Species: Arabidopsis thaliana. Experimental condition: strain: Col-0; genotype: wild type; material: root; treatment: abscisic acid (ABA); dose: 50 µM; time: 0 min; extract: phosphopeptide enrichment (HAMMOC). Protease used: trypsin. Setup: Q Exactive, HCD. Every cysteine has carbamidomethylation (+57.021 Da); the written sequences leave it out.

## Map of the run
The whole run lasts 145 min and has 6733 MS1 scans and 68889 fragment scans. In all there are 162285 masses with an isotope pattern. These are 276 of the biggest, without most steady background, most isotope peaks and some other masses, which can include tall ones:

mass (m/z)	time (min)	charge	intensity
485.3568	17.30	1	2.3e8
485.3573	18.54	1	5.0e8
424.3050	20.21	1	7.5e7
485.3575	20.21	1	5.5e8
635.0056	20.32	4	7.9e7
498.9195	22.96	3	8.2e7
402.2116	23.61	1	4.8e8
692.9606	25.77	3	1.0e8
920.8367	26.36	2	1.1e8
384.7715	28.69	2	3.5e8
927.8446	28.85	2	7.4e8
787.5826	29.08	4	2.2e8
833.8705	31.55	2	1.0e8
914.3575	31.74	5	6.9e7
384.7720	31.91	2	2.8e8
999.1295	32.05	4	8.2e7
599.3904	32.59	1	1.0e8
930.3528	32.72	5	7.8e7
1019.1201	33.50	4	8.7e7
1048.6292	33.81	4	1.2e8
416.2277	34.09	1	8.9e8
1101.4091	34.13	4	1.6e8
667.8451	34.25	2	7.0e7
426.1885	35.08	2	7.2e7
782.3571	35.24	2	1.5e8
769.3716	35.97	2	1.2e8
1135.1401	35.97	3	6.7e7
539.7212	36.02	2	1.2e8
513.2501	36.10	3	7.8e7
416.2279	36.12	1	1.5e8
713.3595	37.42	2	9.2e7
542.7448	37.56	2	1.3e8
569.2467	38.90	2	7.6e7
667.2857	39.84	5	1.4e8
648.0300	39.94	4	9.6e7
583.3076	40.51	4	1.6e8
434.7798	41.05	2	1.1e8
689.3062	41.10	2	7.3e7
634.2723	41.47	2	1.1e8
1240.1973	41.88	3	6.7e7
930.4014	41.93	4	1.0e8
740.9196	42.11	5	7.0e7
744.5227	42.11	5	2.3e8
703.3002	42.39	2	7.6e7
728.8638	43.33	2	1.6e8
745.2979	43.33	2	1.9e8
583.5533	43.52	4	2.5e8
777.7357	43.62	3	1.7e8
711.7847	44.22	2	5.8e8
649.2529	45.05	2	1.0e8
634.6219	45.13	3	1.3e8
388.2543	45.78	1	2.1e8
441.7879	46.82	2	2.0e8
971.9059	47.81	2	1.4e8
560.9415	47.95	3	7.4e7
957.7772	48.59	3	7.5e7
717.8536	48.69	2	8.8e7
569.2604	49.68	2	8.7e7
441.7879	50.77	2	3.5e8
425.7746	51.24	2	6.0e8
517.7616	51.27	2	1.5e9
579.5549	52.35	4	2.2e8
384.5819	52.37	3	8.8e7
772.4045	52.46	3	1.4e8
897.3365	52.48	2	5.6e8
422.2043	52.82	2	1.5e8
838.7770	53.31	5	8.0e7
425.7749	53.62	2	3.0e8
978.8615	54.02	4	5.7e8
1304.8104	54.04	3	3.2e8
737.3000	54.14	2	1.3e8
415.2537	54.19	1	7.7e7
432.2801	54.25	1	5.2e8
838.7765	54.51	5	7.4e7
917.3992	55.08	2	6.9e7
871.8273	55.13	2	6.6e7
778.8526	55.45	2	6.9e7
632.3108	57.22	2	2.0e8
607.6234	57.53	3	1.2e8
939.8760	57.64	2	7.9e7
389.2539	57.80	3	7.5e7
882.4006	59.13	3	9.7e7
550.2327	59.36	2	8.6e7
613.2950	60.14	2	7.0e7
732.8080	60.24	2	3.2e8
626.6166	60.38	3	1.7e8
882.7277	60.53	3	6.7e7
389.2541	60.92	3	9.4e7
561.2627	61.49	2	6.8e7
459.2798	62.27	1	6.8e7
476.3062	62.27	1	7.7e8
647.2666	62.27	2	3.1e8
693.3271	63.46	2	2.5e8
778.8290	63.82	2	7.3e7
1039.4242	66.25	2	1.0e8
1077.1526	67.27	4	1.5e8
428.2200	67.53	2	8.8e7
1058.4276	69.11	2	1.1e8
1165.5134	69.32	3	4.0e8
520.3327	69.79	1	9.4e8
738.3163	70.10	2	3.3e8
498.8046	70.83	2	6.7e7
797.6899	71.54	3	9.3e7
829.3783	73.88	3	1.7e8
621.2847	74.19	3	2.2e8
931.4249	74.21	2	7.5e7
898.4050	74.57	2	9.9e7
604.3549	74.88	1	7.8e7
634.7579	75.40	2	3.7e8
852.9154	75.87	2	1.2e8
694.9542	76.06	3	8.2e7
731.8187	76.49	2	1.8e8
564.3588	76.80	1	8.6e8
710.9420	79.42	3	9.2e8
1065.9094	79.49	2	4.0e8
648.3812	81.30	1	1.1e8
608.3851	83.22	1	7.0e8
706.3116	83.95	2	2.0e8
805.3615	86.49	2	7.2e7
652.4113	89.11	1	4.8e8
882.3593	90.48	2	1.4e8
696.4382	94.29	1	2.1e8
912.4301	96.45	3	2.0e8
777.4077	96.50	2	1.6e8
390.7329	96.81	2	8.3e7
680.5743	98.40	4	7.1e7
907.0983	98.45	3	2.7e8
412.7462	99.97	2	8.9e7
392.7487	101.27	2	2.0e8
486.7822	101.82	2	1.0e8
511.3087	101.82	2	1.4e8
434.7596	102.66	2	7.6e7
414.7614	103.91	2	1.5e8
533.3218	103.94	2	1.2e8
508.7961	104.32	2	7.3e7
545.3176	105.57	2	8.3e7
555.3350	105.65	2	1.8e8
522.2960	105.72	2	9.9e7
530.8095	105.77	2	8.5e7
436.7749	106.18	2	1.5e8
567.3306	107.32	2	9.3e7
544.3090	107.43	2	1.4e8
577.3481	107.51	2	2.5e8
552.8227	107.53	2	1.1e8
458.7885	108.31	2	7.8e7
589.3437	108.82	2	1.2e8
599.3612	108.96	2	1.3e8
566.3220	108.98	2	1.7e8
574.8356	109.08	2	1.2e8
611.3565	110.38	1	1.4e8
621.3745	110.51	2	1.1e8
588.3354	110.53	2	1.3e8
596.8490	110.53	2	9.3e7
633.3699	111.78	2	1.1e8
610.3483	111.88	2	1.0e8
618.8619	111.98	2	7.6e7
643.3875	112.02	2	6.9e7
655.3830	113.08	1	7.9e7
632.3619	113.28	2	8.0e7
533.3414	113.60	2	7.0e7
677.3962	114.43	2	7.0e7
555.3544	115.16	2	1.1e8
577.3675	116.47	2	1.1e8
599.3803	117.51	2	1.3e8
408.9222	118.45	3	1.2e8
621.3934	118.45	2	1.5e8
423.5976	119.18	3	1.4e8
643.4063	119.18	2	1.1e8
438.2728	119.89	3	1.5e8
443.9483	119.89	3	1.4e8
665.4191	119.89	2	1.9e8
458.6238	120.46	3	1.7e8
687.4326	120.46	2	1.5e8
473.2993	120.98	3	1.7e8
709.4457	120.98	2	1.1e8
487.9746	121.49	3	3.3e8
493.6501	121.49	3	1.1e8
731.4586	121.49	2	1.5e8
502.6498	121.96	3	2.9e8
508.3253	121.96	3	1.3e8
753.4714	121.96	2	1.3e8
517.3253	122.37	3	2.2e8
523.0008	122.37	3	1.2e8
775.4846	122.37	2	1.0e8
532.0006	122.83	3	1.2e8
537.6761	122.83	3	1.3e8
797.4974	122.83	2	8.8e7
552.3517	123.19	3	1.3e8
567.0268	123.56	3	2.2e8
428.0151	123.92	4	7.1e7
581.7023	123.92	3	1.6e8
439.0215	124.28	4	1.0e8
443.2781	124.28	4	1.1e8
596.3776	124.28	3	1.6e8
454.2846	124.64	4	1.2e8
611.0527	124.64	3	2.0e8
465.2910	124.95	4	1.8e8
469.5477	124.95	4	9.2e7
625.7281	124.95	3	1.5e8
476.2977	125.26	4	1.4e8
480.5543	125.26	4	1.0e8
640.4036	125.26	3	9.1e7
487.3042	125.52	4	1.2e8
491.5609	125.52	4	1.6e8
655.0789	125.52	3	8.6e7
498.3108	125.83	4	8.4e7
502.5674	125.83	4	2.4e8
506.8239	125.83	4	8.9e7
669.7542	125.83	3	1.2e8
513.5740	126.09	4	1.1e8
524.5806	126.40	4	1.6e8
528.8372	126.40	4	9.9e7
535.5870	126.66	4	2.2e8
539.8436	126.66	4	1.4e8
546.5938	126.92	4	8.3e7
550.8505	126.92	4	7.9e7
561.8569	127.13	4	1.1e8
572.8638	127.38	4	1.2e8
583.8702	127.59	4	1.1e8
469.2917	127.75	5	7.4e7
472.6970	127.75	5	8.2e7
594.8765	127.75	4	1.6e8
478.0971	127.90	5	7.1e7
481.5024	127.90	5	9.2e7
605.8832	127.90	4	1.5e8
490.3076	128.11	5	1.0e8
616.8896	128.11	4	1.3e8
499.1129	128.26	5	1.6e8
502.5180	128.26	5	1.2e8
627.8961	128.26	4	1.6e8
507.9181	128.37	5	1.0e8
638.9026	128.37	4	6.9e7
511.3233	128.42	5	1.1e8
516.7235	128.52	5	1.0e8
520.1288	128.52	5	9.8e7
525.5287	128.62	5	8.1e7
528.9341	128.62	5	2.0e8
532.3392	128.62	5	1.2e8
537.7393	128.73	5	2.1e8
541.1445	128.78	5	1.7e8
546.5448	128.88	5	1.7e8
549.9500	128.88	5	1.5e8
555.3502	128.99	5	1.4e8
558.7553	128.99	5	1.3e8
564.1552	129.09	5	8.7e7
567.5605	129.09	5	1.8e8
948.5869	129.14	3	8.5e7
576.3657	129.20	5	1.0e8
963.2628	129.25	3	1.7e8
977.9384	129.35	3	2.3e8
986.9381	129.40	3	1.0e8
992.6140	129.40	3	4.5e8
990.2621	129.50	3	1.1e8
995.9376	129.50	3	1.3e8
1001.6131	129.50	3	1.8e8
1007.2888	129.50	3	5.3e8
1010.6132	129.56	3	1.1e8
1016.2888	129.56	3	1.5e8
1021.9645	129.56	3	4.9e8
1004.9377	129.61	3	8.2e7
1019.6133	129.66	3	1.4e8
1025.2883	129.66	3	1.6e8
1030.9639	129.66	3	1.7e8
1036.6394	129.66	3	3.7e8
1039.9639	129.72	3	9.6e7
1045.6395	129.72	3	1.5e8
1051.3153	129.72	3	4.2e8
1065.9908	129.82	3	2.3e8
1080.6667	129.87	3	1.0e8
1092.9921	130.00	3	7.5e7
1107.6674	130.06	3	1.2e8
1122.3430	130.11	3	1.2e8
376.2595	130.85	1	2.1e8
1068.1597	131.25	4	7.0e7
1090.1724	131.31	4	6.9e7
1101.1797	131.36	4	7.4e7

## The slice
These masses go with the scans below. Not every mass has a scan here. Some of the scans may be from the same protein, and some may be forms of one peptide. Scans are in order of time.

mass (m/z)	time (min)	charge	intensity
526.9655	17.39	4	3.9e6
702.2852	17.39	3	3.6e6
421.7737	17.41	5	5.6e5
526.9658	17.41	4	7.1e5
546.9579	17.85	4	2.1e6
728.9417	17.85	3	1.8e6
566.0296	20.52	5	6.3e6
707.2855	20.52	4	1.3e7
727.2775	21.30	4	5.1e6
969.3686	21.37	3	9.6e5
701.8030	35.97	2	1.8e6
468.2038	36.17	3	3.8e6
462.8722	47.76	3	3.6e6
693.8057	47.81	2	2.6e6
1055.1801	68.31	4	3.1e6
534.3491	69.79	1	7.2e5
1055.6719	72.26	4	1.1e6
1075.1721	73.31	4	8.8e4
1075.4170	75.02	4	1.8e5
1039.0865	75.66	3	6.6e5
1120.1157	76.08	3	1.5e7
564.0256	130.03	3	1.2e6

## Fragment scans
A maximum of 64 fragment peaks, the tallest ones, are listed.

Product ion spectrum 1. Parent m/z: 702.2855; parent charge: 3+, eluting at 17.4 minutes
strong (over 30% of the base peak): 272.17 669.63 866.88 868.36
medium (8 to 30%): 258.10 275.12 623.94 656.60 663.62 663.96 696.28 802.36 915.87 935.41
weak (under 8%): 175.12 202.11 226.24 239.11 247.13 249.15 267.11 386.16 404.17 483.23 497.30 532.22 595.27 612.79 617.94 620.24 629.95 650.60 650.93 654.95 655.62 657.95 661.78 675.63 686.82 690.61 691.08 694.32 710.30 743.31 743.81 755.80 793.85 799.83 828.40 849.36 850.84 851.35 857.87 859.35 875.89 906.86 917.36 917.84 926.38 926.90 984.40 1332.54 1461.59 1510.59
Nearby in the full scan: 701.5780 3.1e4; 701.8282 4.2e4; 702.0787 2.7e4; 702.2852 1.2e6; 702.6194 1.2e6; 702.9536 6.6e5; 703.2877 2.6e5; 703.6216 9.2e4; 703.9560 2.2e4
Potential peptides:
1) HHESEYGTTHSEDRS(+79.97)PR	99%
Interpreted peaks:
  669.63 prec-H3PO4+++
  272.17 y2
  868.36 b15-H3PO4++
  866.88 y15-H3PO4++
  275.12 b2
  656.60 y16+++
  915.87 y15++
  802.36 y14-H3PO4++
  696.28 prec-H2O+++
  935.41 y16-H3PO4++
  984.40 y16++
  386.16 b3-H2O
  851.35 y14++
  906.86 y15-H2O++
  247.13 a2
  267.11 internal-HE
  926.38 y7
  755.80 b13++
  694.32 y12-H3PO4++
  175.12 y1
  404.17 b3
  595.27 y4
  249.15 y4-H3PO4++
  743.81 y12++ 13C
  497.30 y4-H3PO4
  828.40 y7-H3PO4
  620.24 b5
  743.31 y12++
  532.22 y8++
  483.23 y8-H3PO4++
  612.79 y11-H3PO4++
  1510.59 b13
  661.78 y11++
  239.11 internal-TH
  710.30 y5

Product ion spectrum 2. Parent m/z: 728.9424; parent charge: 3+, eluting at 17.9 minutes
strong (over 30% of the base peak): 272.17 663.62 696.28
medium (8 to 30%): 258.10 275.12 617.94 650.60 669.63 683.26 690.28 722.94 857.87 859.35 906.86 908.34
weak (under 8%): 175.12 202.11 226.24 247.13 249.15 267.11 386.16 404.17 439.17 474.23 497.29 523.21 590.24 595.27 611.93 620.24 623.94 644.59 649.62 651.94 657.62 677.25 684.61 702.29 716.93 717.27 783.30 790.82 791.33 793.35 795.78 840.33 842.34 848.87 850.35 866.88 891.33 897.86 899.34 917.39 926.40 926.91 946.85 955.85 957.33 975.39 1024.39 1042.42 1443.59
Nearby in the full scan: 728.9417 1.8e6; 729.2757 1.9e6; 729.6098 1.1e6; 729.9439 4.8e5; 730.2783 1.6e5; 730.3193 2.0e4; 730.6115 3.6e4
Compared with scan 1, the neutral mass is about 79.97 Da heavier. Shared peaks include that scan's b2, b3, b5, y1, y2 and y4. Shifted by that mass, divided by the ion's charge: scan 1's b13++ to 795.78, y14++ to 891.33, y15++ to 955.85, y16++ to 1024.39, y16+++ to 683.26.
Potential peptides:
1) HHESEYGTTHS(+79.97)EDRS(+79.97)PR	99%
Interpreted peaks:
  696.28 prec-H3PO4+++
  272.17 y2
  275.12 b2
  908.34 b15-H3PO4++
  683.26 y16+++
  906.86 y15-H3PO4++
  722.94 prec-H2O+++
  842.34 y14-H3PO4++
  955.85 y15++
  975.39 y16-H3PO4++
  386.16 b3-H2O
  247.13 a2
  1024.39 y16++
  946.85 y15-H2O++
  595.27 y4
  267.11 internal-HE
  404.17 b3
  175.12 y1
  891.33 y14++
  523.21 y8-H3PO4++
  249.15 y4-H3PO4++
  783.30 b6
  620.24 b5
  795.78 b13++
  590.24 b10++
  1042.42 b9
  439.17 y3
  840.33 b7
  497.29 y4-H3PO4
  957.33 b15++

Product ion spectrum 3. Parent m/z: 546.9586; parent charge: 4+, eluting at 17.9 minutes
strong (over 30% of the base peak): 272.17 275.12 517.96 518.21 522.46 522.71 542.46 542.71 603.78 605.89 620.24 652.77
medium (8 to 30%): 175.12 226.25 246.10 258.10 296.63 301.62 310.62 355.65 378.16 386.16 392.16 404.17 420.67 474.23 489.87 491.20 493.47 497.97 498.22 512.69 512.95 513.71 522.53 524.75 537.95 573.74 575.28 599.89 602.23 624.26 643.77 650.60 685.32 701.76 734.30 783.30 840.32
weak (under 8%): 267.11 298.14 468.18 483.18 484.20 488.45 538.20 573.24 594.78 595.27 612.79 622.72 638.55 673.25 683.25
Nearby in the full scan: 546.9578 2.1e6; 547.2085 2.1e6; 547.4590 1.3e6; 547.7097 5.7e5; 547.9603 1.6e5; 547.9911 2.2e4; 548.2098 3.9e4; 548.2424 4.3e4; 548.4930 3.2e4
Same neutral mass as scan 2, in a different charge state and at about the same time. The peaks in common include scan 2's b3, b5, b6, b7, y1, y2, y4 and y16+++.
Potential peptides:
1) HHESEYGTTHS(+79.97)EDRS(+79.97)PR	70%
2) HHESEYGTT(+79.97)HSEDRS(+79.97)PR	30%
Interpreted peaks for the first candidate:
  522.46 prec-H3PO4++++
  272.17 y2
  522.71 prec-H3PO4++++ 13C
  620.24 b5
  542.46 prec-H2O++++
  652.77 y11-H3PO4++
  275.12 b2
  542.71 prec-NH3++++
  701.76 y11++
  310.62 b5++
  734.30 y12-H3PO4++
  783.30 b6
  602.23 b5-H2O
  301.62 b5-H2O++
  246.10 b4++
  624.26 y10-H3PO4++
  392.16 b6++
  420.67 b7++
  573.74 y9-H3PO4++
  355.65 y5++
  522.53 y12+++
  512.69 y16++++
  512.95 y16++++ 13C
  386.16 b3-H2O
  840.32 b7
  404.17 b3
  491.20 b4
  175.12 y1
  673.25 y10++
  595.27 y4
  468.18 y11+++
  622.72 y9++
  638.55 b15+++
  483.18 internal-HESE
  683.25 y16+++
  298.14 y4++
  267.11 internal-HE

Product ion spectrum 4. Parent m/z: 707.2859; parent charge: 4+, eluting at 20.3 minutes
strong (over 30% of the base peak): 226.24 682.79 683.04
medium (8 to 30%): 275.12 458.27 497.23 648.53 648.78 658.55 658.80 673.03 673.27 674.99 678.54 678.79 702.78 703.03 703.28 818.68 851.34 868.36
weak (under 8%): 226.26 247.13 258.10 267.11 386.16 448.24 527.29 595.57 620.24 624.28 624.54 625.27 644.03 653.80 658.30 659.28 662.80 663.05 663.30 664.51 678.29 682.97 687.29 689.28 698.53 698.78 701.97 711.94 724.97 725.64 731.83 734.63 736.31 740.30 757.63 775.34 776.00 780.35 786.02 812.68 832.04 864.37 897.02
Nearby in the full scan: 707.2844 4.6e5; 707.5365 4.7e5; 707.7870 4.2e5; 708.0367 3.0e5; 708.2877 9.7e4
Relative to scan 2, this peptide measures about 641.31 Da heavier. Shared peaks include scan 2's b2 and b5. Moved by the same mass, divided by the ion's charge: that scan's y16+++ to 897.02 (y22+++ here).
Potential peptides:
1) HHESEYGTTHSEDRS(+79.97)PRDS(+79.97)PVSR	80%
2) HHESEYGTTHS(+79.97)EDRSPRDS(+79.97)PVSR	5%
Interpreted peaks for the first candidate:
  683.04 prec-H3PO4++++ 13C
  682.79 prec-H3PO4++++
  497.23 y8++
  275.12 b2
  868.36 b15-H3PO4++
  458.27 y4
  703.03 prec-NH3++++
  703.28 prec-NH3++++ 13C
  673.27 y22++++ 13C
  702.78 prec-H2O++++
  673.03 y22++++
  851.34 y21+++
  897.02 y22+++
  734.63 b18+++
  448.24 y8-H3PO4++
  386.16 b3-H2O
  625.27 y5
  620.24 b5
  775.34 y13-H3PO4++
  527.29 y5-H3PO4
  247.13 a2
  689.28 b12-H2O++
  740.30 y6
  731.83 y12-H3PO4++
  595.57 y14+++
  736.31 y18+++

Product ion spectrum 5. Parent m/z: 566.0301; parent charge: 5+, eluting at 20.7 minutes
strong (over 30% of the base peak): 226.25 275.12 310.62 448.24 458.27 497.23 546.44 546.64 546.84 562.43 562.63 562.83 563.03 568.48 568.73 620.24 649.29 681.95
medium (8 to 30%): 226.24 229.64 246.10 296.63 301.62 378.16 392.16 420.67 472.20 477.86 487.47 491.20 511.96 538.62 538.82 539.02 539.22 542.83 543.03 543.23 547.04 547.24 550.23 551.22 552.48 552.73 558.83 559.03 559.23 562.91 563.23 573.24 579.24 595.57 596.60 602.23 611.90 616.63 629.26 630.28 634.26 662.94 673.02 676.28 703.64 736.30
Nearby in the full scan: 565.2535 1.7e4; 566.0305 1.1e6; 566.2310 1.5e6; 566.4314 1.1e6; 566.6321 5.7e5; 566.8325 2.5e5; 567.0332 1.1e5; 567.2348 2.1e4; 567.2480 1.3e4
Potential peptides:
1) HHESEYGTTHSEDRS(+79.97)PRDS(+79.97)PVSR	60%
2) HHESEYGTTHS(+79.97)EDRSPRDS(+79.97)PVSR	10%
Interpreted peaks for the first candidate:
  562.63 prec-NH3^5
  497.23 y8++
  546.64 prec-H3PO4^5 13C
  562.83 prec-NH3^5 13C
  620.24 b5
  681.95 y17+++
  562.43 prec-H2O^5
  458.27 y4
  546.44 prec-H3PO4^5
  546.84 prec-H3PO4^5 13C2
  275.12 b2
  563.03 prec-NH3^5 13C2
  448.24 y8-H3PO4++
  310.62 b5++
  538.62 y22^5
  611.90 b15+++
  736.30 y18+++
  547.04 prec-H3PO4^5 13C3
  595.57 y14+++
  301.62 b5-H2O++
  392.16 b6++
  539.02 y22^5 13C2
  563.23 prec-NH3^5 13C3
  539.22 y22^5 13C3
  477.86 y11+++
  246.10 b4++
  662.94 y16+++
  629.26 y15+++
  538.82 y22^5 13C
  420.67 b7++
  491.20 b4
  602.23 b5-H2O
  229.64 y4++

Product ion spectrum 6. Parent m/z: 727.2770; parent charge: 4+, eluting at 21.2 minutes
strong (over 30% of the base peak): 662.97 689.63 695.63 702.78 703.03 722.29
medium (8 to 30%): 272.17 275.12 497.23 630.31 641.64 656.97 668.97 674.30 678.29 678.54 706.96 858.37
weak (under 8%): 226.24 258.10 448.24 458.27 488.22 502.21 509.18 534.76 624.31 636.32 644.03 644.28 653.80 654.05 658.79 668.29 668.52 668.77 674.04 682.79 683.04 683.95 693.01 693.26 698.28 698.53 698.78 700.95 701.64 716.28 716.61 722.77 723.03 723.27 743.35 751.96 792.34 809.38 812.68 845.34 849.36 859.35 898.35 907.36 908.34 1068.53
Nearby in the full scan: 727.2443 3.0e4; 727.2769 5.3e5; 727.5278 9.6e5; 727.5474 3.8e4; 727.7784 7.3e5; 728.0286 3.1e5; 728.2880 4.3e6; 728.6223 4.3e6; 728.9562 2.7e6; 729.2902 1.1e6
Potential peptides: unidentified

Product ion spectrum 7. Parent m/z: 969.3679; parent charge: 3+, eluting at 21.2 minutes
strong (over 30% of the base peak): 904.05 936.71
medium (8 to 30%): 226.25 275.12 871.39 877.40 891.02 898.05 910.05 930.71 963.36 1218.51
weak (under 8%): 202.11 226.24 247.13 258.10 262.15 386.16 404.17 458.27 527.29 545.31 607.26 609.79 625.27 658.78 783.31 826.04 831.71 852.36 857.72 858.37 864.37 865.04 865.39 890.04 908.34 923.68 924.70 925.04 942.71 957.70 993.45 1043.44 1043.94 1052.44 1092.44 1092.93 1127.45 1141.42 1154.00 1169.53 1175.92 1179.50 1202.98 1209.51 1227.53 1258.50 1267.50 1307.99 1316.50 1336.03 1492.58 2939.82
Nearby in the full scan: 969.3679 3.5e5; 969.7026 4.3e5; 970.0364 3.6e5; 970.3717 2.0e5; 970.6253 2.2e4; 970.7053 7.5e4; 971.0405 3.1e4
Against scan 2, the neutral mass is about 721.28 Da heavier. Recurring here: that scan's b2, b3 and b6. Moved by the same mass, divided by the ion's charge: scan 2's y2 to 993.45 (y8 here), y15++ to 1316.50 (y21++ here), y16+++ to 923.68 (y22+++ here).
Potential peptides:
1) HHESEYGTTHS(+79.97)EDRS(+79.97)PRDS(+79.97)PVSR	65%
2) HHESEYGT(+79.97)THSEDRS(+79.97)PRDS(+79.97)PVSR	10%
3) HHESEYGTT(+79.97)HSEDRS(+79.97)PRDS(+79.97)PVSR	10%
Interpreted peaks for the first candidate:
  936.71 prec-H3PO4+++
  275.12 b2
  963.36 prec-H2O+++
  458.27 y4
  625.27 y5
  923.68 y22+++
  1267.50 y21-H3PO4++
  386.16 b3-H2O
  1141.42 b18++
  658.78 y10++
  527.29 y5-H3PO4
  1202.98 y20-H3PO4++
  247.13 a2
  609.79 y10-H3PO4++
  993.45 y8
  1316.50 y21++
  404.17 b3
  1175.92 b19-H3PO4++
  607.26 y5-H2O
  1092.44 b18-H3PO4++
  262.15 y2
  1492.58 b13-H3PO4
  1307.99 y21-NH3++
  908.34 b15-H3PO4++
  783.31 b6
  1336.03 y22-H3PO4++

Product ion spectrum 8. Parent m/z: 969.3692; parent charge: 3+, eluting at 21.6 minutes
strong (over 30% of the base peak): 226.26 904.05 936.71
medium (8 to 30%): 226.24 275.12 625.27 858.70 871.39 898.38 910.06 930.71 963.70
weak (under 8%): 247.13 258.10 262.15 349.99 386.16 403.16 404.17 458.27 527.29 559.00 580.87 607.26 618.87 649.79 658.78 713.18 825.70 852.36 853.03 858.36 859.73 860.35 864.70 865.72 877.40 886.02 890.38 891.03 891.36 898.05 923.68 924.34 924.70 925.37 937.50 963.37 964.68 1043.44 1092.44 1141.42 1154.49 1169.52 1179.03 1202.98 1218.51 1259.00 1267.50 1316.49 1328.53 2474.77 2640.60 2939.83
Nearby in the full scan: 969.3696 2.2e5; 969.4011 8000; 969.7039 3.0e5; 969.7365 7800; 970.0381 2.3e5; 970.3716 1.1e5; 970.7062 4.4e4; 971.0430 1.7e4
Potential peptides:
1) HHES(+79.97)EYGTTHSEDRS(+79.97)PRDS(+79.97)PVSR	35%
2) HHESEYGTTHS(+79.97)EDRS(+79.97)PRDS(+79.97)PVSR	20%
3) HHESEYGTT(+79.97)HSEDRS(+79.97)PRDS(+79.97)PVSR	10%
4) HHESEYGT(+79.97)THSEDRS(+79.97)PRDS(+79.97)PVSR	10%
Interpreted peaks for the first candidate:
  936.71 prec-H3PO4+++
  275.12 b2
  963.70 prec-NH3+++
  625.27 y5
  458.27 y4
  1267.50 y21-H3PO4++
  963.37 prec-H2O+++
  1141.42 b18++
  1092.44 b18-H3PO4++
  1316.49 y21++
  923.68 y22+++
  386.16 b3-H2O
  607.26 y5-H2O
  262.15 y2
  658.78 y10++
  1202.98 y20-H3PO4++
  247.13 a2
  527.29 y5-H3PO4
  404.17 b3

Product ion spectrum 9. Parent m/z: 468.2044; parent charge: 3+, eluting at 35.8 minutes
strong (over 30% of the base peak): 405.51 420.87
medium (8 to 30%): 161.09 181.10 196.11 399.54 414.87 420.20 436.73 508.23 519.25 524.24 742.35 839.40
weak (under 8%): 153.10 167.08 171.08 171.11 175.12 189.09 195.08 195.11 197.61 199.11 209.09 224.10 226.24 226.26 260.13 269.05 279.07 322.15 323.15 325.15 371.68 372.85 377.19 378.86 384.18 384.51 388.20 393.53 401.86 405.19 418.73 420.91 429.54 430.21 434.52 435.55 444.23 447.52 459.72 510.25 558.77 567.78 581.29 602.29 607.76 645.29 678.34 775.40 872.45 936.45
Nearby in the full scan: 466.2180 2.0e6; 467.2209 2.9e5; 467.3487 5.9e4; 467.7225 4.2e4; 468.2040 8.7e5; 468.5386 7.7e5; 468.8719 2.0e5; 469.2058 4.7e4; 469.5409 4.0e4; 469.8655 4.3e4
Potential peptides:
1) TSPT(+79.97)PPPHWM(+15.99)R	80%
2) TS(+79.97)PTPPPHWM(+15.99)R	20%
Interpreted peaks for the first candidate:
  405.51 y9+++
  420.20 y6++
  161.09 a2
  839.40 y6
  742.35 y5
  508.23 y3
  435.55 prec-H3PO4+++
  189.09 b2
  171.08 b2-H2O
  510.25 y8-H3PO4++
  558.77 y9-H3PO4++
  775.40 y6-CH4SO
  645.29 y4
  936.45 y7
  678.34 y5-CH4SO
  444.23 y3-CH4SO
  607.76 y9++
  388.20 y6-CH4SO++
  371.68 y5++
  434.52 y10+++
  323.15 y4++
  581.29 y4-CH4SO
  175.12 y1
  872.45 y7-CH4SO
  322.15 y2
  602.29 y10-H3PO4++

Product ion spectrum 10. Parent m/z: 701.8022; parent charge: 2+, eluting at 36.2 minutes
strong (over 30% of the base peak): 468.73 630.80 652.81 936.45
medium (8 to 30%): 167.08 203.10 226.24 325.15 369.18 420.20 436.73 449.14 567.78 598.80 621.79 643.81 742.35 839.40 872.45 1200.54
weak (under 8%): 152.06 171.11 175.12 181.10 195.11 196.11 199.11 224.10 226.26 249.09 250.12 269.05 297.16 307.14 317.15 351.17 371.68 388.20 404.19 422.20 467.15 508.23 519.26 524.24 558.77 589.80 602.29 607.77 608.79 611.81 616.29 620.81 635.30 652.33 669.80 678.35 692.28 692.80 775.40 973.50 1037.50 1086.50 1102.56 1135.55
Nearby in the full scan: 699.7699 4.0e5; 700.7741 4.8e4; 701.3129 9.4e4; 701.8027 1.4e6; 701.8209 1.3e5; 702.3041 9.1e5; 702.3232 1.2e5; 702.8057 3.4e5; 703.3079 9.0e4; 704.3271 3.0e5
Potential peptides:
1) TS(+79.97)PTPPPHWM(+15.99)R	98%
Interpreted peaks:
  468.73 y7++
  652.81 prec-H3PO4++
  936.45 y7
  872.45 y7-CH4SO
  567.78 y9++
  839.40 y6
  449.14 b4-H2O
  420.20 y6++
  742.35 y5
  436.73 y7-CH4SO++
  369.18 b4-H3PO4
  1037.50 y8
  558.77 y9-H2O++
  467.15 b4
  692.80 prec-H2O++
  669.80 prec-CH4SO++
  269.05 b2
  175.12 y1
  775.40 y6-CH4SO
  508.23 y3
  519.26 y8++
  973.50 y8-CH4SO
  371.68 y5++
  181.10 internal-PT-H2O
  199.11 internal-PT
  602.29 y10-H3PO4++
  678.35 y5-CH4SO
  171.11 internal-PT-CO
  195.11 internal-PP
  388.20 y6-CH4SO++

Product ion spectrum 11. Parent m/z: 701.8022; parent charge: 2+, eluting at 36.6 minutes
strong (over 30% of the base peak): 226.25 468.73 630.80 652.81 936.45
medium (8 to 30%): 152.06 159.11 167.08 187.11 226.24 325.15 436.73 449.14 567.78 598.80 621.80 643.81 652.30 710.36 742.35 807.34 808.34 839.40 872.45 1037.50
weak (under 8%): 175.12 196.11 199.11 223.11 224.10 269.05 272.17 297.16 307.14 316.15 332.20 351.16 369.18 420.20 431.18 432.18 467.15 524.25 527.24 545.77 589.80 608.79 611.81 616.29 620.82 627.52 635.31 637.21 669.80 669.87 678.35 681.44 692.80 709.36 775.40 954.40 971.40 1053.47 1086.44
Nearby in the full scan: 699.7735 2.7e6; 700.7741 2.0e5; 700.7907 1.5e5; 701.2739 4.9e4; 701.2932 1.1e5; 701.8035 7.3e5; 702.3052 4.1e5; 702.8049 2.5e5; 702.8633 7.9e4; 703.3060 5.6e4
The same precursor as scan 10 and at about the same time. The peaks in common include scan 10's y1, y5, y6, y6++, y7, y7++, y8 and y9++.
Potential peptides:
1) TS(+79.97)PTPPPHWM(+15.99)R	75%
2) T(+79.97)SPTPPPHWM(+15.99)R	20%
Interpreted peaks for the first candidate:
  468.73 y7++
  652.81 prec-H3PO4++
  936.45 y7
  872.45 y7-CH4SO
  839.40 y6
  567.78 y9++
  449.14 b4-H2O
  436.73 y7-CH4SO++
  1037.50 y8
  742.35 y5
  420.20 y6++
  369.18 b4-H3PO4
  467.15 b4
  775.40 y6-CH4SO
  175.12 y1
  678.35 y5-CH4SO
  199.11 internal-PT
  269.05 b2
  669.80 prec-CH4SO++
  692.80 prec-H2O++

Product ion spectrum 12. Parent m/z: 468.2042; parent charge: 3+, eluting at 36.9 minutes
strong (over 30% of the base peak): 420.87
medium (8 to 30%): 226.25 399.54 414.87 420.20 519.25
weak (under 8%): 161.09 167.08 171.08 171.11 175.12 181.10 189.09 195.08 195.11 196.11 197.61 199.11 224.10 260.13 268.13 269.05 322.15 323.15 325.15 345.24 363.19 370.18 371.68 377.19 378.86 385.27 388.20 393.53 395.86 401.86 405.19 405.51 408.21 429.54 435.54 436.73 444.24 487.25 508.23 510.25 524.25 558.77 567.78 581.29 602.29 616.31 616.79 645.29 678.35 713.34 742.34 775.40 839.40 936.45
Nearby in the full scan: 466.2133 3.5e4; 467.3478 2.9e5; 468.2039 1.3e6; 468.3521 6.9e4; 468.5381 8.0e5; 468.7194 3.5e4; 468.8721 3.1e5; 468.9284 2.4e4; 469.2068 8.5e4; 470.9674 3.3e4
The same neutral mass as scan 10, at another charge. Recurring here: that scan's y3, y5, y5++, y6, y6++, y7, y8++ and y9++.
Potential peptides:
1) TS(+79.97)PTPPPHWM(+15.99)R	90%
2) TSPT(+79.97)PPPHWM(+15.99)R	5%
Interpreted peaks for the first candidate:
  420.20 y6++
  519.25 y8++
  269.05 b2
  839.40 y6
  435.54 prec-H3PO4+++
  171.08 b2-H3PO4
  508.23 y3
  742.34 y5
  378.86 y9+++
  444.24 y3-CH4SO
  567.78 y9++
  645.29 y4
  388.20 y6-CH4SO++
  775.40 y6-CH4SO
  371.68 y5++
  936.45 y7
  678.35 y5-CH4SO
  175.12 y1
  581.29 y4-CH4SO
  558.77 y9-H2O++
  510.25 y8-H2O++
  268.13 b3-H3PO4
  487.25 y8-CH4SO++
  323.15 y4++
  322.15 y2
  602.29 y10-H3PO4++

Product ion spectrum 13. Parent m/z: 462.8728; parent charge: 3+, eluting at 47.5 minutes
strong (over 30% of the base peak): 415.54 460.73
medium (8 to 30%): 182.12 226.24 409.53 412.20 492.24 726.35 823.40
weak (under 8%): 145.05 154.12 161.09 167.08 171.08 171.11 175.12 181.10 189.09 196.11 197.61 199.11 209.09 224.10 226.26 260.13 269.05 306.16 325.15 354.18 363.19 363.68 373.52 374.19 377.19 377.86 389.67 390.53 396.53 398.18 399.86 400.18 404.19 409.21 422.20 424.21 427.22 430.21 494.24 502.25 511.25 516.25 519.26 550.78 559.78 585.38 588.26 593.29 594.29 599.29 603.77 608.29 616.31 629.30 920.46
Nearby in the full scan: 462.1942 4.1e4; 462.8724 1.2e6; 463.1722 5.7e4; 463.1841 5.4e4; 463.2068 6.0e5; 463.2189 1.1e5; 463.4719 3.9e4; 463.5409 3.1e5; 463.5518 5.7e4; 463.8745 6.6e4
Relative to scan 10, the neutral mass is about 15.99 Da lighter. Shared peaks include that scan's b2 and y1. Moved by the same mass, divided by the ion's charge: that scan's y3 to 492.24, y5 to 726.35, y5++ to 363.68, y6 to 823.40, y6++ to 412.20.
Potential peptides:
1) TS(+79.97)PTPPPHWMR	90%
Interpreted peaks:
  460.73 y7++
  412.20 y6++
  492.24 y3
  823.40 y6
  726.35 y5
  430.21 prec-H3PO4+++
  269.05 b2
  629.30 y4
  373.52 y9+++
  920.46 y7
  171.08 b2-H3PO4
  511.25 y8++
  363.68 y5++
  175.12 y1
  550.78 y9-H2O++
  502.25 y8-H2O++
  559.78 y9++
  306.16 y2
  594.29 y10-H3PO4++

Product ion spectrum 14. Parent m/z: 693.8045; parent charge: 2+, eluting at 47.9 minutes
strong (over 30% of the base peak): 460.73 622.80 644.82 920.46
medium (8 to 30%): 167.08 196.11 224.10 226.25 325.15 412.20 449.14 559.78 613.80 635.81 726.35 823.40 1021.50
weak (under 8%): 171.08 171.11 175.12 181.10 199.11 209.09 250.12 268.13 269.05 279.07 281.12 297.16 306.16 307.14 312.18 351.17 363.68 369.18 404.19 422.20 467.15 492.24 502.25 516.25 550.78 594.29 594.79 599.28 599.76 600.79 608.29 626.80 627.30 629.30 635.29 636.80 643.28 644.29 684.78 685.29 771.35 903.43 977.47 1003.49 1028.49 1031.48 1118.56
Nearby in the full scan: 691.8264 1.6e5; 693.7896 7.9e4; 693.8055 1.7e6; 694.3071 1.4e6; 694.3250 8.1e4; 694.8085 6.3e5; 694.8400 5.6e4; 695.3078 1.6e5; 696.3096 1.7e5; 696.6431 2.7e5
Same neutral mass as scan 13, at another charge and at about the same time. Recurring here: scan 13's y4, y5, y5++, y6, y6++, y7, y7++ and y9++.
Potential peptides:
1) TS(+79.97)PTPPPHWMR	98%
Interpreted peaks:
  920.46 y7
  460.73 y7++
  644.82 prec-H3PO4++
  823.40 y6
  1021.50 y8
  449.14 b4-H2O
  726.35 y5
  412.20 y6++
  559.78 y9++
  550.78 y9-H2O++
  369.18 b4-H3PO4
  181.10 internal-PT-H2O
  175.12 y1
  467.15 b4
  269.05 b2
  685.29 prec-NH3++
  1118.56 y9
  199.11 internal-PT
  492.24 y3
  363.68 y5++
  171.11 internal-PT-CO
  903.43 y7-NH3
  268.13 b3-H3PO4
  171.08 b2-H3PO4
  1003.49 y8-H2O
  306.16 y2
  502.25 y8-H2O++
  594.79 y10-H3PO4++ 13C
  643.28 y10++
  629.30 y4
  594.29 y10-H3PO4++

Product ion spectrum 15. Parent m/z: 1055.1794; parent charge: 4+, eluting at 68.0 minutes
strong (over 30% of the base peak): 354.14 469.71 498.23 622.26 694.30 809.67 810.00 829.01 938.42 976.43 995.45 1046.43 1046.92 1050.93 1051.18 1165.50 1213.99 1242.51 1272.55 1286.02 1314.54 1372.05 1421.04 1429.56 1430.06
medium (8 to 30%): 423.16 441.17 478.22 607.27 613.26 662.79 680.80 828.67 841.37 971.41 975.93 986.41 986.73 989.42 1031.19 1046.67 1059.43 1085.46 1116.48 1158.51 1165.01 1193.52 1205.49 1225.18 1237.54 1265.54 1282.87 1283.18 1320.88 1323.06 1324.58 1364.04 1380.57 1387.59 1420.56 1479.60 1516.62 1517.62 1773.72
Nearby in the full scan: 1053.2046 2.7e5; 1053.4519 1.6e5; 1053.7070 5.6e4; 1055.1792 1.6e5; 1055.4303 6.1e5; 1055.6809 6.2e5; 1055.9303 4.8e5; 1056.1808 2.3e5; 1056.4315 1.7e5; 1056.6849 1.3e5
Potential peptides:
1) EQNSSGEKENGTVDDGSGPPDS(+79.97)PTHVEDNYGPFSETSDR	90%
2) EQNSSGEKENGTVDDGSGPPDSPT(+79.97)HVEDNYGPFSETSDR	10%
Interpreted peaks for the first candidate:
  995.45 y9
  1213.99 y21++
  938.42 y8
  1430.06 y26++ 13C
  810.00 y21+++ 13C
  1242.51 y22++
  1050.93 b21++
  469.71 y8++
  694.30 y6
  1372.05 y25++
  498.23 y9++
  1429.56 y26++
  829.01 y22+++ 13C
  809.67 y21+++
  1314.54 y24++
  1286.02 y23++
  354.14 b3-H2O
  1272.55 y11
  622.26 b12-H2O++
  976.43 y17++ 13C
  1421.04 y26-NH3++
  1165.01 y21-H3PO4++
  1193.52 y22-H3PO4++
  1282.87 y36+++
  441.17 b4-H2O
  1320.88 y37+++
  1387.59 y12
  1517.62 y13 13C
  607.27 y5
  1158.51 y10
  975.93 y17++
  1516.62 y13
  1085.46 b10-H2O
  1380.57 y26-H3PO4++
  1420.56 y26-H2O++
  1205.49 y21-NH3++
  1059.43 y18++
  1265.54 y24-H3PO4++
  828.67 y22+++
  680.80 b13++
  986.41 y27+++
  478.22 y4
  841.37 y7
  1116.48 y20-H3PO4++
  971.41 b9-H2O
  989.42 b9
  1323.06 y25-H3PO4++
  1773.72 b18-H2O

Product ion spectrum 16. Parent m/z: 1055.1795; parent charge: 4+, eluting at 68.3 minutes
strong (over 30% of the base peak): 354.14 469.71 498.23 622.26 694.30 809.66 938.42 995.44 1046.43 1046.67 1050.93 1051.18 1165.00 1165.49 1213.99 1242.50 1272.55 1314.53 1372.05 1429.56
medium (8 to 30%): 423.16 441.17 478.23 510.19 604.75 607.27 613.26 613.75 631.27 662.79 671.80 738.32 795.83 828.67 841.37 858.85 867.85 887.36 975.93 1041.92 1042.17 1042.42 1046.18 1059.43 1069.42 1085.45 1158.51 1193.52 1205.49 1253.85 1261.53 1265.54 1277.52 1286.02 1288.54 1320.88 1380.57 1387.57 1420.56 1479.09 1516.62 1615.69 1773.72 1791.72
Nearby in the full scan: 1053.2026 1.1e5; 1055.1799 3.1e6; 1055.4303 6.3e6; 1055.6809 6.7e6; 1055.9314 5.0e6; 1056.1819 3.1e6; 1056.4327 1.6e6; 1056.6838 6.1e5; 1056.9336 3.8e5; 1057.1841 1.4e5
The same precursor as scan 15 and at about the same time. Shared peaks include that scan's y21+++, y22++, y22+++, y23++, y24++, y25++, y26++ and y37+++.
Potential peptides:
1) EQNSSGEKENGTVDDGSGPPDS(+79.97)PTHVEDNYGPFSETSDR	95%
2) EQNSSGEKENGTVDDGSGPPDSPT(+79.97)HVEDNYGPFSETSDR	5%
Interpreted peaks for the first candidate:
  1213.99 y21++
  995.44 y9
  938.42 y8
  1242.50 y22++
  469.71 y8++
  809.66 y21+++
  1429.56 y26++
  1050.93 b21++
  694.30 y6
  1314.53 y24++
  1165.00 y21-H3PO4++
  354.14 b3-H2O
  1372.05 y25++
  622.26 b12-H2O++
  1272.55 y11
  498.23 y9++
  478.23 y4
  1193.52 y22-H3PO4++
  828.67 y22+++
  441.17 b4-H2O
  607.27 y5
  1286.02 y23++
  1042.42 b21-NH3++
  1516.62 y13
  841.37 y7
  975.93 y17++
  1320.88 y37+++
  1059.43 y18++
  1791.72 b18
  1158.51 y10
  1387.57 y12
  1380.57 y26-H3PO4++
  1615.69 y14
  795.83 b15++
  1085.45 b10-H2O
  671.80 b13-H2O++
  887.36 b18-H2O++
  1261.53 b12
  1265.54 y24-H3PO4++
  1479.09 y27++
  631.27 b12++
  858.85 b17-H2O++
  738.32 b14++
  1041.92 b21-H2O++
  867.85 b17++
  1773.72 b18-H2O
  1253.85 y35+++
  1205.49 y21-NH3++
  1420.56 y26-H2O++

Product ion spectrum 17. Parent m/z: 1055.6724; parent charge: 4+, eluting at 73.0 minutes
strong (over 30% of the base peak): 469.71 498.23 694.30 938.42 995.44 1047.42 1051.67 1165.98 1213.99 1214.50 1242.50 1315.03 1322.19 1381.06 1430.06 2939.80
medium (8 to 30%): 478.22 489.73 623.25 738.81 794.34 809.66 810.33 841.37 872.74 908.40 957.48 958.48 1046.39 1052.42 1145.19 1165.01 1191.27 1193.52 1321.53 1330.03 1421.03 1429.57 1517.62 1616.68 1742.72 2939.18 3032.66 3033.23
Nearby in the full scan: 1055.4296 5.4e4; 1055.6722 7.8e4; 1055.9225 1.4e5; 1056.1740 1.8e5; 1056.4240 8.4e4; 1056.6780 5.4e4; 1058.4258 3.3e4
Potential peptides:
1) EQNSSGEKEN(+0.98)GTVDDGSGPPDSPTHVEDNY(+79.97)GPFSETSDR with an M+1 precursor	30%
2) EQNSSGEKENGTVDDGSGPPDS(+79.97)PTHVEDNYGPFSETSDR with an M+2 precursor	20%
3) EQN(+0.98)SSGEKENGTVDDGSGPPDSPTHVEDNY(+79.97)GPFSETSDR with an M+1 precursor	5%
Interpreted peaks for the first candidate:
  1214.50 y21++ 13C
  995.44 y9
  1430.06 y26++ 13C
  1213.99 y21++
  938.42 y8
  469.71 y8++
  498.23 y9++
  1242.50 y22++
  694.30 y6
  2939.18 y27-H2O
  809.66 y21+++
  1429.57 y26++
  478.22 y4
  841.37 y7
  1421.03 y26-NH3++
  623.25 b12-NH3++
  738.81 b14++

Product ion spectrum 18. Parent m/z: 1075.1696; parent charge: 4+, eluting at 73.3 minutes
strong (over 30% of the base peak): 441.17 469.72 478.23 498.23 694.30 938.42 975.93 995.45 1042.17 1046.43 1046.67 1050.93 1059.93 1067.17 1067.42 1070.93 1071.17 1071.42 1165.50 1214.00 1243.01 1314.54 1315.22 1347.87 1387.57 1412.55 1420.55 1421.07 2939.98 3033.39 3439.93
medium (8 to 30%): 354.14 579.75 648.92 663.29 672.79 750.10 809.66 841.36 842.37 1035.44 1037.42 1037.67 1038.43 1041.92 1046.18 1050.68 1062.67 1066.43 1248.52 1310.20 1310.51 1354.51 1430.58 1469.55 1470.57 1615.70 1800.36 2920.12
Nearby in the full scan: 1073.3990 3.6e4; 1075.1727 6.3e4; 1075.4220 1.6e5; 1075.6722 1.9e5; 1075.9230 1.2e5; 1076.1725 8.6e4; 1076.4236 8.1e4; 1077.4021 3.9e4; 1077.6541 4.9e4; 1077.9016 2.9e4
Compared with scan 16, this peptide measures about 79.96 Da heavier. The peaks in common include that scan's y8++, y9, y9++, y12, y14, y17++, y21++ and y21+++. Moved by the same mass, divided by the ion's charge: that scan's y24++ to 1354.51, y26++ to 1469.55.
Potential peptides:
1) EQNSSGEKENGTVDDGS(+79.97)GPPDS(+79.97)PTHVEDNYGPFSETSDR	60%
2) EQNS(+79.97)SGEKENGTVDDGSGPPDS(+79.97)PTHVEDNYGPFSETSDR	15%
3) EQNSS(+79.97)GEKENGTVDDGSGPPDS(+79.97)PTHVEDNYGPFSETSDR	5%
4) EQNSSGEKENGT(+79.97)VDDGSGPPDS(+79.97)PTHVEDNYGPFSETSDR	5%
Interpreted peaks for the first candidate:
  1050.93 y18-NH3++
  995.45 y9
  938.42 y8
  469.72 y8++
  694.30 y6
  1071.42 prec-NH3++++ 13C2
  1071.17 prec-NH3++++ 13C
  441.17 b4-H2O
  1420.55 y26-H3PO4++
  1214.00 y21++
  498.23 y9++
  975.93 y17++
  478.23 y4
  1070.93 prec-NH3++++
  1387.57 y12
  1354.51 y24++
  1050.68 prec-H3PO4++++
  1469.55 y26++
  354.14 b3-H2O
  809.66 y21+++
  1615.70 y14
  842.37 b8-H2O
  1041.92 b21-H3PO4++
  579.75 y10++
  841.36 y7

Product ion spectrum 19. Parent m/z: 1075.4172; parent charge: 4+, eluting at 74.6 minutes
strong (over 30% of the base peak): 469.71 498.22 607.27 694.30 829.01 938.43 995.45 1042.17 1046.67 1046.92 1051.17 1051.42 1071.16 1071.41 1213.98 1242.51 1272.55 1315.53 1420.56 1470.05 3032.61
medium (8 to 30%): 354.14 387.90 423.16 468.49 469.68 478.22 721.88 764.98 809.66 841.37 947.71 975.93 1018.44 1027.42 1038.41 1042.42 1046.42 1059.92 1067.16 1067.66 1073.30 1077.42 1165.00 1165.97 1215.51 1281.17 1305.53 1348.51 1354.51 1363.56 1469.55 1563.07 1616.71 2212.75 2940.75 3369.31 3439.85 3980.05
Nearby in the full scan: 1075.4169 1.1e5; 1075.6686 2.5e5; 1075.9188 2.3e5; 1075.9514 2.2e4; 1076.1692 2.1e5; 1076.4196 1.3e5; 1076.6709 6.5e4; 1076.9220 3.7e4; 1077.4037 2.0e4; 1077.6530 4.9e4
Relative to scan 16, the neutral mass is about 80.95 Da heavier. The peaks in common include that scan's y8++, y9, y9++, y11, y17++, y21++, y21+++ and y22++.
Potential peptides:
1) EQNSSGEKEN(+0.98)GTVDDGS(+79.97)GPPDS(+79.97)PTHVEDNYGPFSETSDR	80%
Interpreted peaks:
  469.71 y8++
  995.45 y9
  938.43 y8
  694.30 y6
  1420.56 y26-H3PO4++
  1071.16 prec-NH3++++
  1071.41 prec-NH3++++ 13C
  607.27 y5
  1242.51 y22++
  1272.55 y11
  1470.05 y26++ 13C
  1213.98 y21++
  498.22 y9++
  354.14 b3-H2O
  841.37 y7
  1354.51 y24++
  1305.53 y24-H3PO4++
  1042.42 b21-H3PO4++
  1469.55 y26++
  809.66 y21+++
  1165.00 y21-H3PO4++
  975.93 y17++
  478.22 y4

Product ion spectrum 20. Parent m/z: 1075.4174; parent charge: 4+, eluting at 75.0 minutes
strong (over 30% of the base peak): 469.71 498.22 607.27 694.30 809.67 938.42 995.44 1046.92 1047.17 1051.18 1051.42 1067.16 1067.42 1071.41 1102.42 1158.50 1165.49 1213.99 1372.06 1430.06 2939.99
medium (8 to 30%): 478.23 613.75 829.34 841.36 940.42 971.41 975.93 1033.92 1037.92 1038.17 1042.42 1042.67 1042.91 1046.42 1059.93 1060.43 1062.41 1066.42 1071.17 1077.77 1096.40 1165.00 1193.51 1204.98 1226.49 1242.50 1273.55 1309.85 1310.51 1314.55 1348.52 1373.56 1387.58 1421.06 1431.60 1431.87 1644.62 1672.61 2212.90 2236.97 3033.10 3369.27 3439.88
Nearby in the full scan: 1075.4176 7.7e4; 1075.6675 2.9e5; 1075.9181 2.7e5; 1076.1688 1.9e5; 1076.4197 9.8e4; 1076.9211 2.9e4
Compared with scan 16, the neutral mass is about 80.95 Da heavier. Shared peaks include that scan's y9++, y10, y12, y17++, y21++, y21+++, y22++ and y25++.
Potential peptides:
1) EQNS(+79.97)SGEKEN(+0.98)GTVDDGSGPPDS(+79.97)PTHVEDNYGPFSETSDR	75%
2) EQNS(+79.97)SGEKENGTVDDGSGPPDS(+79.97)PTHVEDNYGPFSETSDR with an M+1 precursor	5%
Interpreted peaks for the first candidate:
  995.44 y9
  469.71 y8++
  938.42 y8
  694.30 y6
  1213.99 y21++
  498.22 y9++
  1372.06 y25++
  1071.41 prec-NH3++++ 13C
  607.27 y5
  809.67 y21+++
  1158.50 y10
  478.23 y4
  971.41 b9-H3PO4
  1242.50 y22++
  1071.17 prec-NH3++++
  841.36 y7
  1042.42 b21-H3PO4++
  1193.51 y22-H3PO4++
  975.93 y17++
  1387.58 y12
  1204.98 y21-H2O++
  1672.61 b31-NH3++
  1309.85 y36+++
  1165.00 y21-H3PO4++

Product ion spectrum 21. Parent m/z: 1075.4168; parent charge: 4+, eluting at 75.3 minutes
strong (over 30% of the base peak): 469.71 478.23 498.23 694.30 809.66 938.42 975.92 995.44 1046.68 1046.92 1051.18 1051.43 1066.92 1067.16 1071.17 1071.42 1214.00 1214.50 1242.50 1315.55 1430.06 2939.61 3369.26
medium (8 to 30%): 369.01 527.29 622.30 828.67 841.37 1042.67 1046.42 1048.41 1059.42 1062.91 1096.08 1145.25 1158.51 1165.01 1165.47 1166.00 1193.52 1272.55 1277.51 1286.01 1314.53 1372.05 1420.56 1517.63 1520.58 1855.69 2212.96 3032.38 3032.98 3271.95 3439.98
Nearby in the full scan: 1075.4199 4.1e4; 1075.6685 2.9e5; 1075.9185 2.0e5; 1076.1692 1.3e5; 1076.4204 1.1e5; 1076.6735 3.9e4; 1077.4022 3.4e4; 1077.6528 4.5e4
Relative to scan 16, this peptide measures about 80.95 Da heavier. Shared peaks include that scan's y18++, y21++, y21+++, y22++, y22+++, y23++, y24++ and y25++.
Potential peptides:
1) EQNS(+79.97)SGEKEN(+0.98)GTVDDGSGPPDS(+79.97)PTHVEDNYGPFSETSDR	60%
2) EQN(+0.98)S(+79.97)SGEKENGTVDDGSGPPDS(+79.97)PTHVEDNYGPFSETSDR	10%
3) EQNS(+79.97)SGEKENGTVDDGSGPPDS(+79.97)PTHVEDNYGPFSETSDR with an M+1 precursor	5%
4) EQNSS(+79.97)GEKENGTVDDGSGPPDS(+79.97)PTHVEDNYGPFSETSDR with an M+1 precursor	5%
Interpreted peaks for the first candidate:
  1214.50 y21++ 13C
  995.44 y9
  469.71 y8++
  938.42 y8
  498.23 y9++
  1214.00 y21++
  694.30 y6
  1071.42 prec-NH3++++ 13C
  1242.50 y22++
  1071.17 prec-NH3++++
  975.92 y17++
  478.23 y4
  809.66 y21+++
  1314.53 y24++
  1272.55 y11
  1165.47 y20++
  1420.56 y26-H2O++
  1158.51 y10
  1193.52 y22-H3PO4++
  1286.01 y23++
  1059.42 y18++
  1277.51 y23-NH3++
  841.37 y7
  1165.01 y21-H3PO4++
  828.67 y22+++
  1372.05 y25++

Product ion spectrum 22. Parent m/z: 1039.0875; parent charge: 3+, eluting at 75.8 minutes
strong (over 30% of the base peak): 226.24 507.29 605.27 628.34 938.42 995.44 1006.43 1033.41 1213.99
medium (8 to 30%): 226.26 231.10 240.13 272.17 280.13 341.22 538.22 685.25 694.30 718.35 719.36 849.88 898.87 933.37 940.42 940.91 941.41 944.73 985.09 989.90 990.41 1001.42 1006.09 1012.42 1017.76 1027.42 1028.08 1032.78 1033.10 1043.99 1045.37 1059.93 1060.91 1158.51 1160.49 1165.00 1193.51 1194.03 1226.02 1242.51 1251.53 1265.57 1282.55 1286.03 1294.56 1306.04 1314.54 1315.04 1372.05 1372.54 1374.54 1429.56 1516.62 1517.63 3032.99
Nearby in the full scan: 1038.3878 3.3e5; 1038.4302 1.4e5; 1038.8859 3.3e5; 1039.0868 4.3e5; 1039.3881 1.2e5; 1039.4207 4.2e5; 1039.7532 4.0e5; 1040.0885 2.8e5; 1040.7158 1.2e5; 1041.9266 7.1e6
Against scan 15, the neutral mass is about 1102.45 Da lighter. Shared peaks include that scan's y10, y13, y21++, y22++, y23++, y24++, y25++ and y26++.
Potential peptides:
1) GTVDDGSGPPDS(+79.97)PTHVEDNYGPFSETSDR	75%
2) GTVDDGSGPPDSPT(+79.97)HVEDNYGPFSETSDR	15%
Interpreted peaks for the first candidate:
  995.44 y9
  1213.99 y21++
  1006.43 prec-H3PO4+++
  1033.41 prec-NH3+++
  938.42 y8
  1242.51 y22++
  1372.54 y25++ 13C
  1165.00 y21-H3PO4++
  1194.03 y22-H3PO4++ 13C
  240.13 b3-H2O
  1315.04 y24++ 13C
  1033.10 prec-H2O+++
  1429.56 y26++
  1060.91 b20++
  1372.05 y25++
  1306.04 y24-NH3++
  1193.51 y22-H3PO4++
  694.30 y6
  1517.63 y13 13C
  1314.54 y24++
  1516.62 y13
  1286.03 y23++
  1158.51 y10

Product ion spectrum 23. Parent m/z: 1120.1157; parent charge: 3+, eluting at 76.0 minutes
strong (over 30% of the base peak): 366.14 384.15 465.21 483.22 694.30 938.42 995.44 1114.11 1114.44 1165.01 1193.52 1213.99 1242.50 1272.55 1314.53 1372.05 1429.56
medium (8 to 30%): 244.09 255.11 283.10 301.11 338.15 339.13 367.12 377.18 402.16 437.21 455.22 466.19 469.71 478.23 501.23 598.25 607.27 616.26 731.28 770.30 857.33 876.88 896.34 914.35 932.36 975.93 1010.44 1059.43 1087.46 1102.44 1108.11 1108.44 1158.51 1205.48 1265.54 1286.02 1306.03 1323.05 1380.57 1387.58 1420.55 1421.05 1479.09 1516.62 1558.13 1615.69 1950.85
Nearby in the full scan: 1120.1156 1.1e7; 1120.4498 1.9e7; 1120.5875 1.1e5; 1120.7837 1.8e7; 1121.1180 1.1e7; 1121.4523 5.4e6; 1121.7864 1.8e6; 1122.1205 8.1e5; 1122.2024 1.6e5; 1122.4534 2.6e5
Compared with scan 15, the neutral mass is about 859.36 Da lighter. Recurring here: scan 15's y17++, y18++, y21++, y22++, y23++, y24++, y25++ and y26++.
Potential peptides:
1) ENGTVDDGSGPPDS(+79.97)PTHVEDNYGPFSETSDR	99%
Interpreted peaks:
  995.44 y9
  1114.44 prec-NH3+++
  1213.99 y21++
  1429.56 y26++
  1242.50 y22++
  384.15 b4-H2O
  938.42 y8
  1314.53 y24++
  483.22 b5-H2O
  1272.55 y11
  1372.05 y25++
  1165.01 y21-H3PO4++
  1114.11 prec-H2O+++
  694.30 y6
  1193.52 y22-H3PO4++
  1516.62 y13
  1387.58 y12
  1380.57 y26-H3PO4++
  1158.51 y10
  478.23 y4
  1421.05 y26-NH3++
  975.93 y17++
  402.16 b4
  1479.09 y27++
  1059.43 y18++
  1265.54 y24-H3PO4++
  1615.69 y14
  1286.02 y23++
  731.28 b7
  469.71 y8++
  1087.46 prec-H3PO4+++
  244.09 b2
  283.10 b3-H2O
  377.18 y3
  857.33 b9-H2O
  1010.44 y18-H3PO4++
  1205.48 y21-NH3++
  607.27 y5
  301.11 b3
  598.25 b6-H2O
  1323.05 y25-H3PO4++
  616.26 b6
  501.23 b5
  914.35 b10-H2O
  1950.85 y17
  1558.13 y29++
  876.88 y15++
  1306.03 y24-NH3++
  932.36 b10
  770.30 b8-H2O
  1420.55 y26-H2O++

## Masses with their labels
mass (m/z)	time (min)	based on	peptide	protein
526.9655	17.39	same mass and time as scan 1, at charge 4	HHESEYGTTHSEDRS(+79.97)PR	ATEH1
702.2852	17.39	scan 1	HHESEYGTTHSEDRS(+79.97)PR	ATEH1
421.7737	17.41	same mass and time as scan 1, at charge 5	HHESEYGTTHSEDRS(+79.97)PR	ATEH1
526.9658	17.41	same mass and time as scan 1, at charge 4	HHESEYGTTHSEDRS(+79.97)PR	ATEH1
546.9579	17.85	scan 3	HHESEYGTTHS(+79.97)EDRS(+79.97)PR (site uncertain)	ATEH1
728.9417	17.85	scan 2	HHESEYGTTHS(+79.97)EDRS(+79.97)PR	ATEH1
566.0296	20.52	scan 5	HHESEYGTTHSEDRS(+79.97)PRDS(+79.97)PVSR (uncertain)	ATEH1, if the peptide is right
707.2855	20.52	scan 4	HHESEYGTTHSEDRS(+79.97)PRDS(+79.97)PVSR (site uncertain)	ATEH1
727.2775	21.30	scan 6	no label	-
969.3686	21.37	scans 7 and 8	HHESEYGTTHS(+79.97)EDRS(+79.97)PRDS(+79.97)PVSR (site uncertain)	ATEH1
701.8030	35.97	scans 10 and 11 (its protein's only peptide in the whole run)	TS(+79.97)PTPPPHWM(+15.99)R	RBP47C (rests on one peptide)
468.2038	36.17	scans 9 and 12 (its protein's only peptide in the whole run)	TS(+79.97)PTPPPHWM(+15.99)R (site uncertain)	RBP47C (rests on one peptide)
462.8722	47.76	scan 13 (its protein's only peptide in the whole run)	TS(+79.97)PTPPPHWMR	RBP47C (rests on one peptide)
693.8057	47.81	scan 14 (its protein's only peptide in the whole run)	TS(+79.97)PTPPPHWMR	RBP47C (rests on one peptide)
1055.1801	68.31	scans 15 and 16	EQNSSGEKENGTVDDGSGPPDS(+79.97)PTHVEDNYGPFSETSDR (site uncertain)	ATEH1
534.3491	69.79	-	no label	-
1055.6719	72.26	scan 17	EQNSSGEKEN(+0.98)GTVDDGSGPPDSPTHVEDNY(+79.97)GPFSETSDR with an M+1 precursor (only a guess)	ATEH1, if the peptide is right
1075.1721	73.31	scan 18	EQNSSGEKENGTVDDGS(+79.97)GPPDS(+79.97)PTHVEDNYGPFSETSDR (site uncertain)	ATEH1
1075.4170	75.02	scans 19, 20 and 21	EQNSSGEKEN(+0.98)GTVDDGS(+79.97)GPPDS(+79.97)PTHVEDNYGPFSETSDR (uncertain)	ATEH1, if the peptide is right
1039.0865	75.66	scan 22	GTVDDGSGPPDS(+79.97)PTHVEDNYGPFSETSDR (site uncertain)	ATEH1
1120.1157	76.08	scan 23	ENGTVDDGSGPPDS(+79.97)PTHVEDNYGPFSETSDR	ATEH1
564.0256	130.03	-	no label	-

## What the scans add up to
- Scans 1, 2, 3, 4, 7, 15, 16, 18, 21, 22 and 23: 5 peptides of Calcium-binding EF hand family protein (ATEH1, Q9LM78). These scans cover residues 720-781 of its 1019 residues. Scans 5, 8, 17, 19 and 20 may belong here too.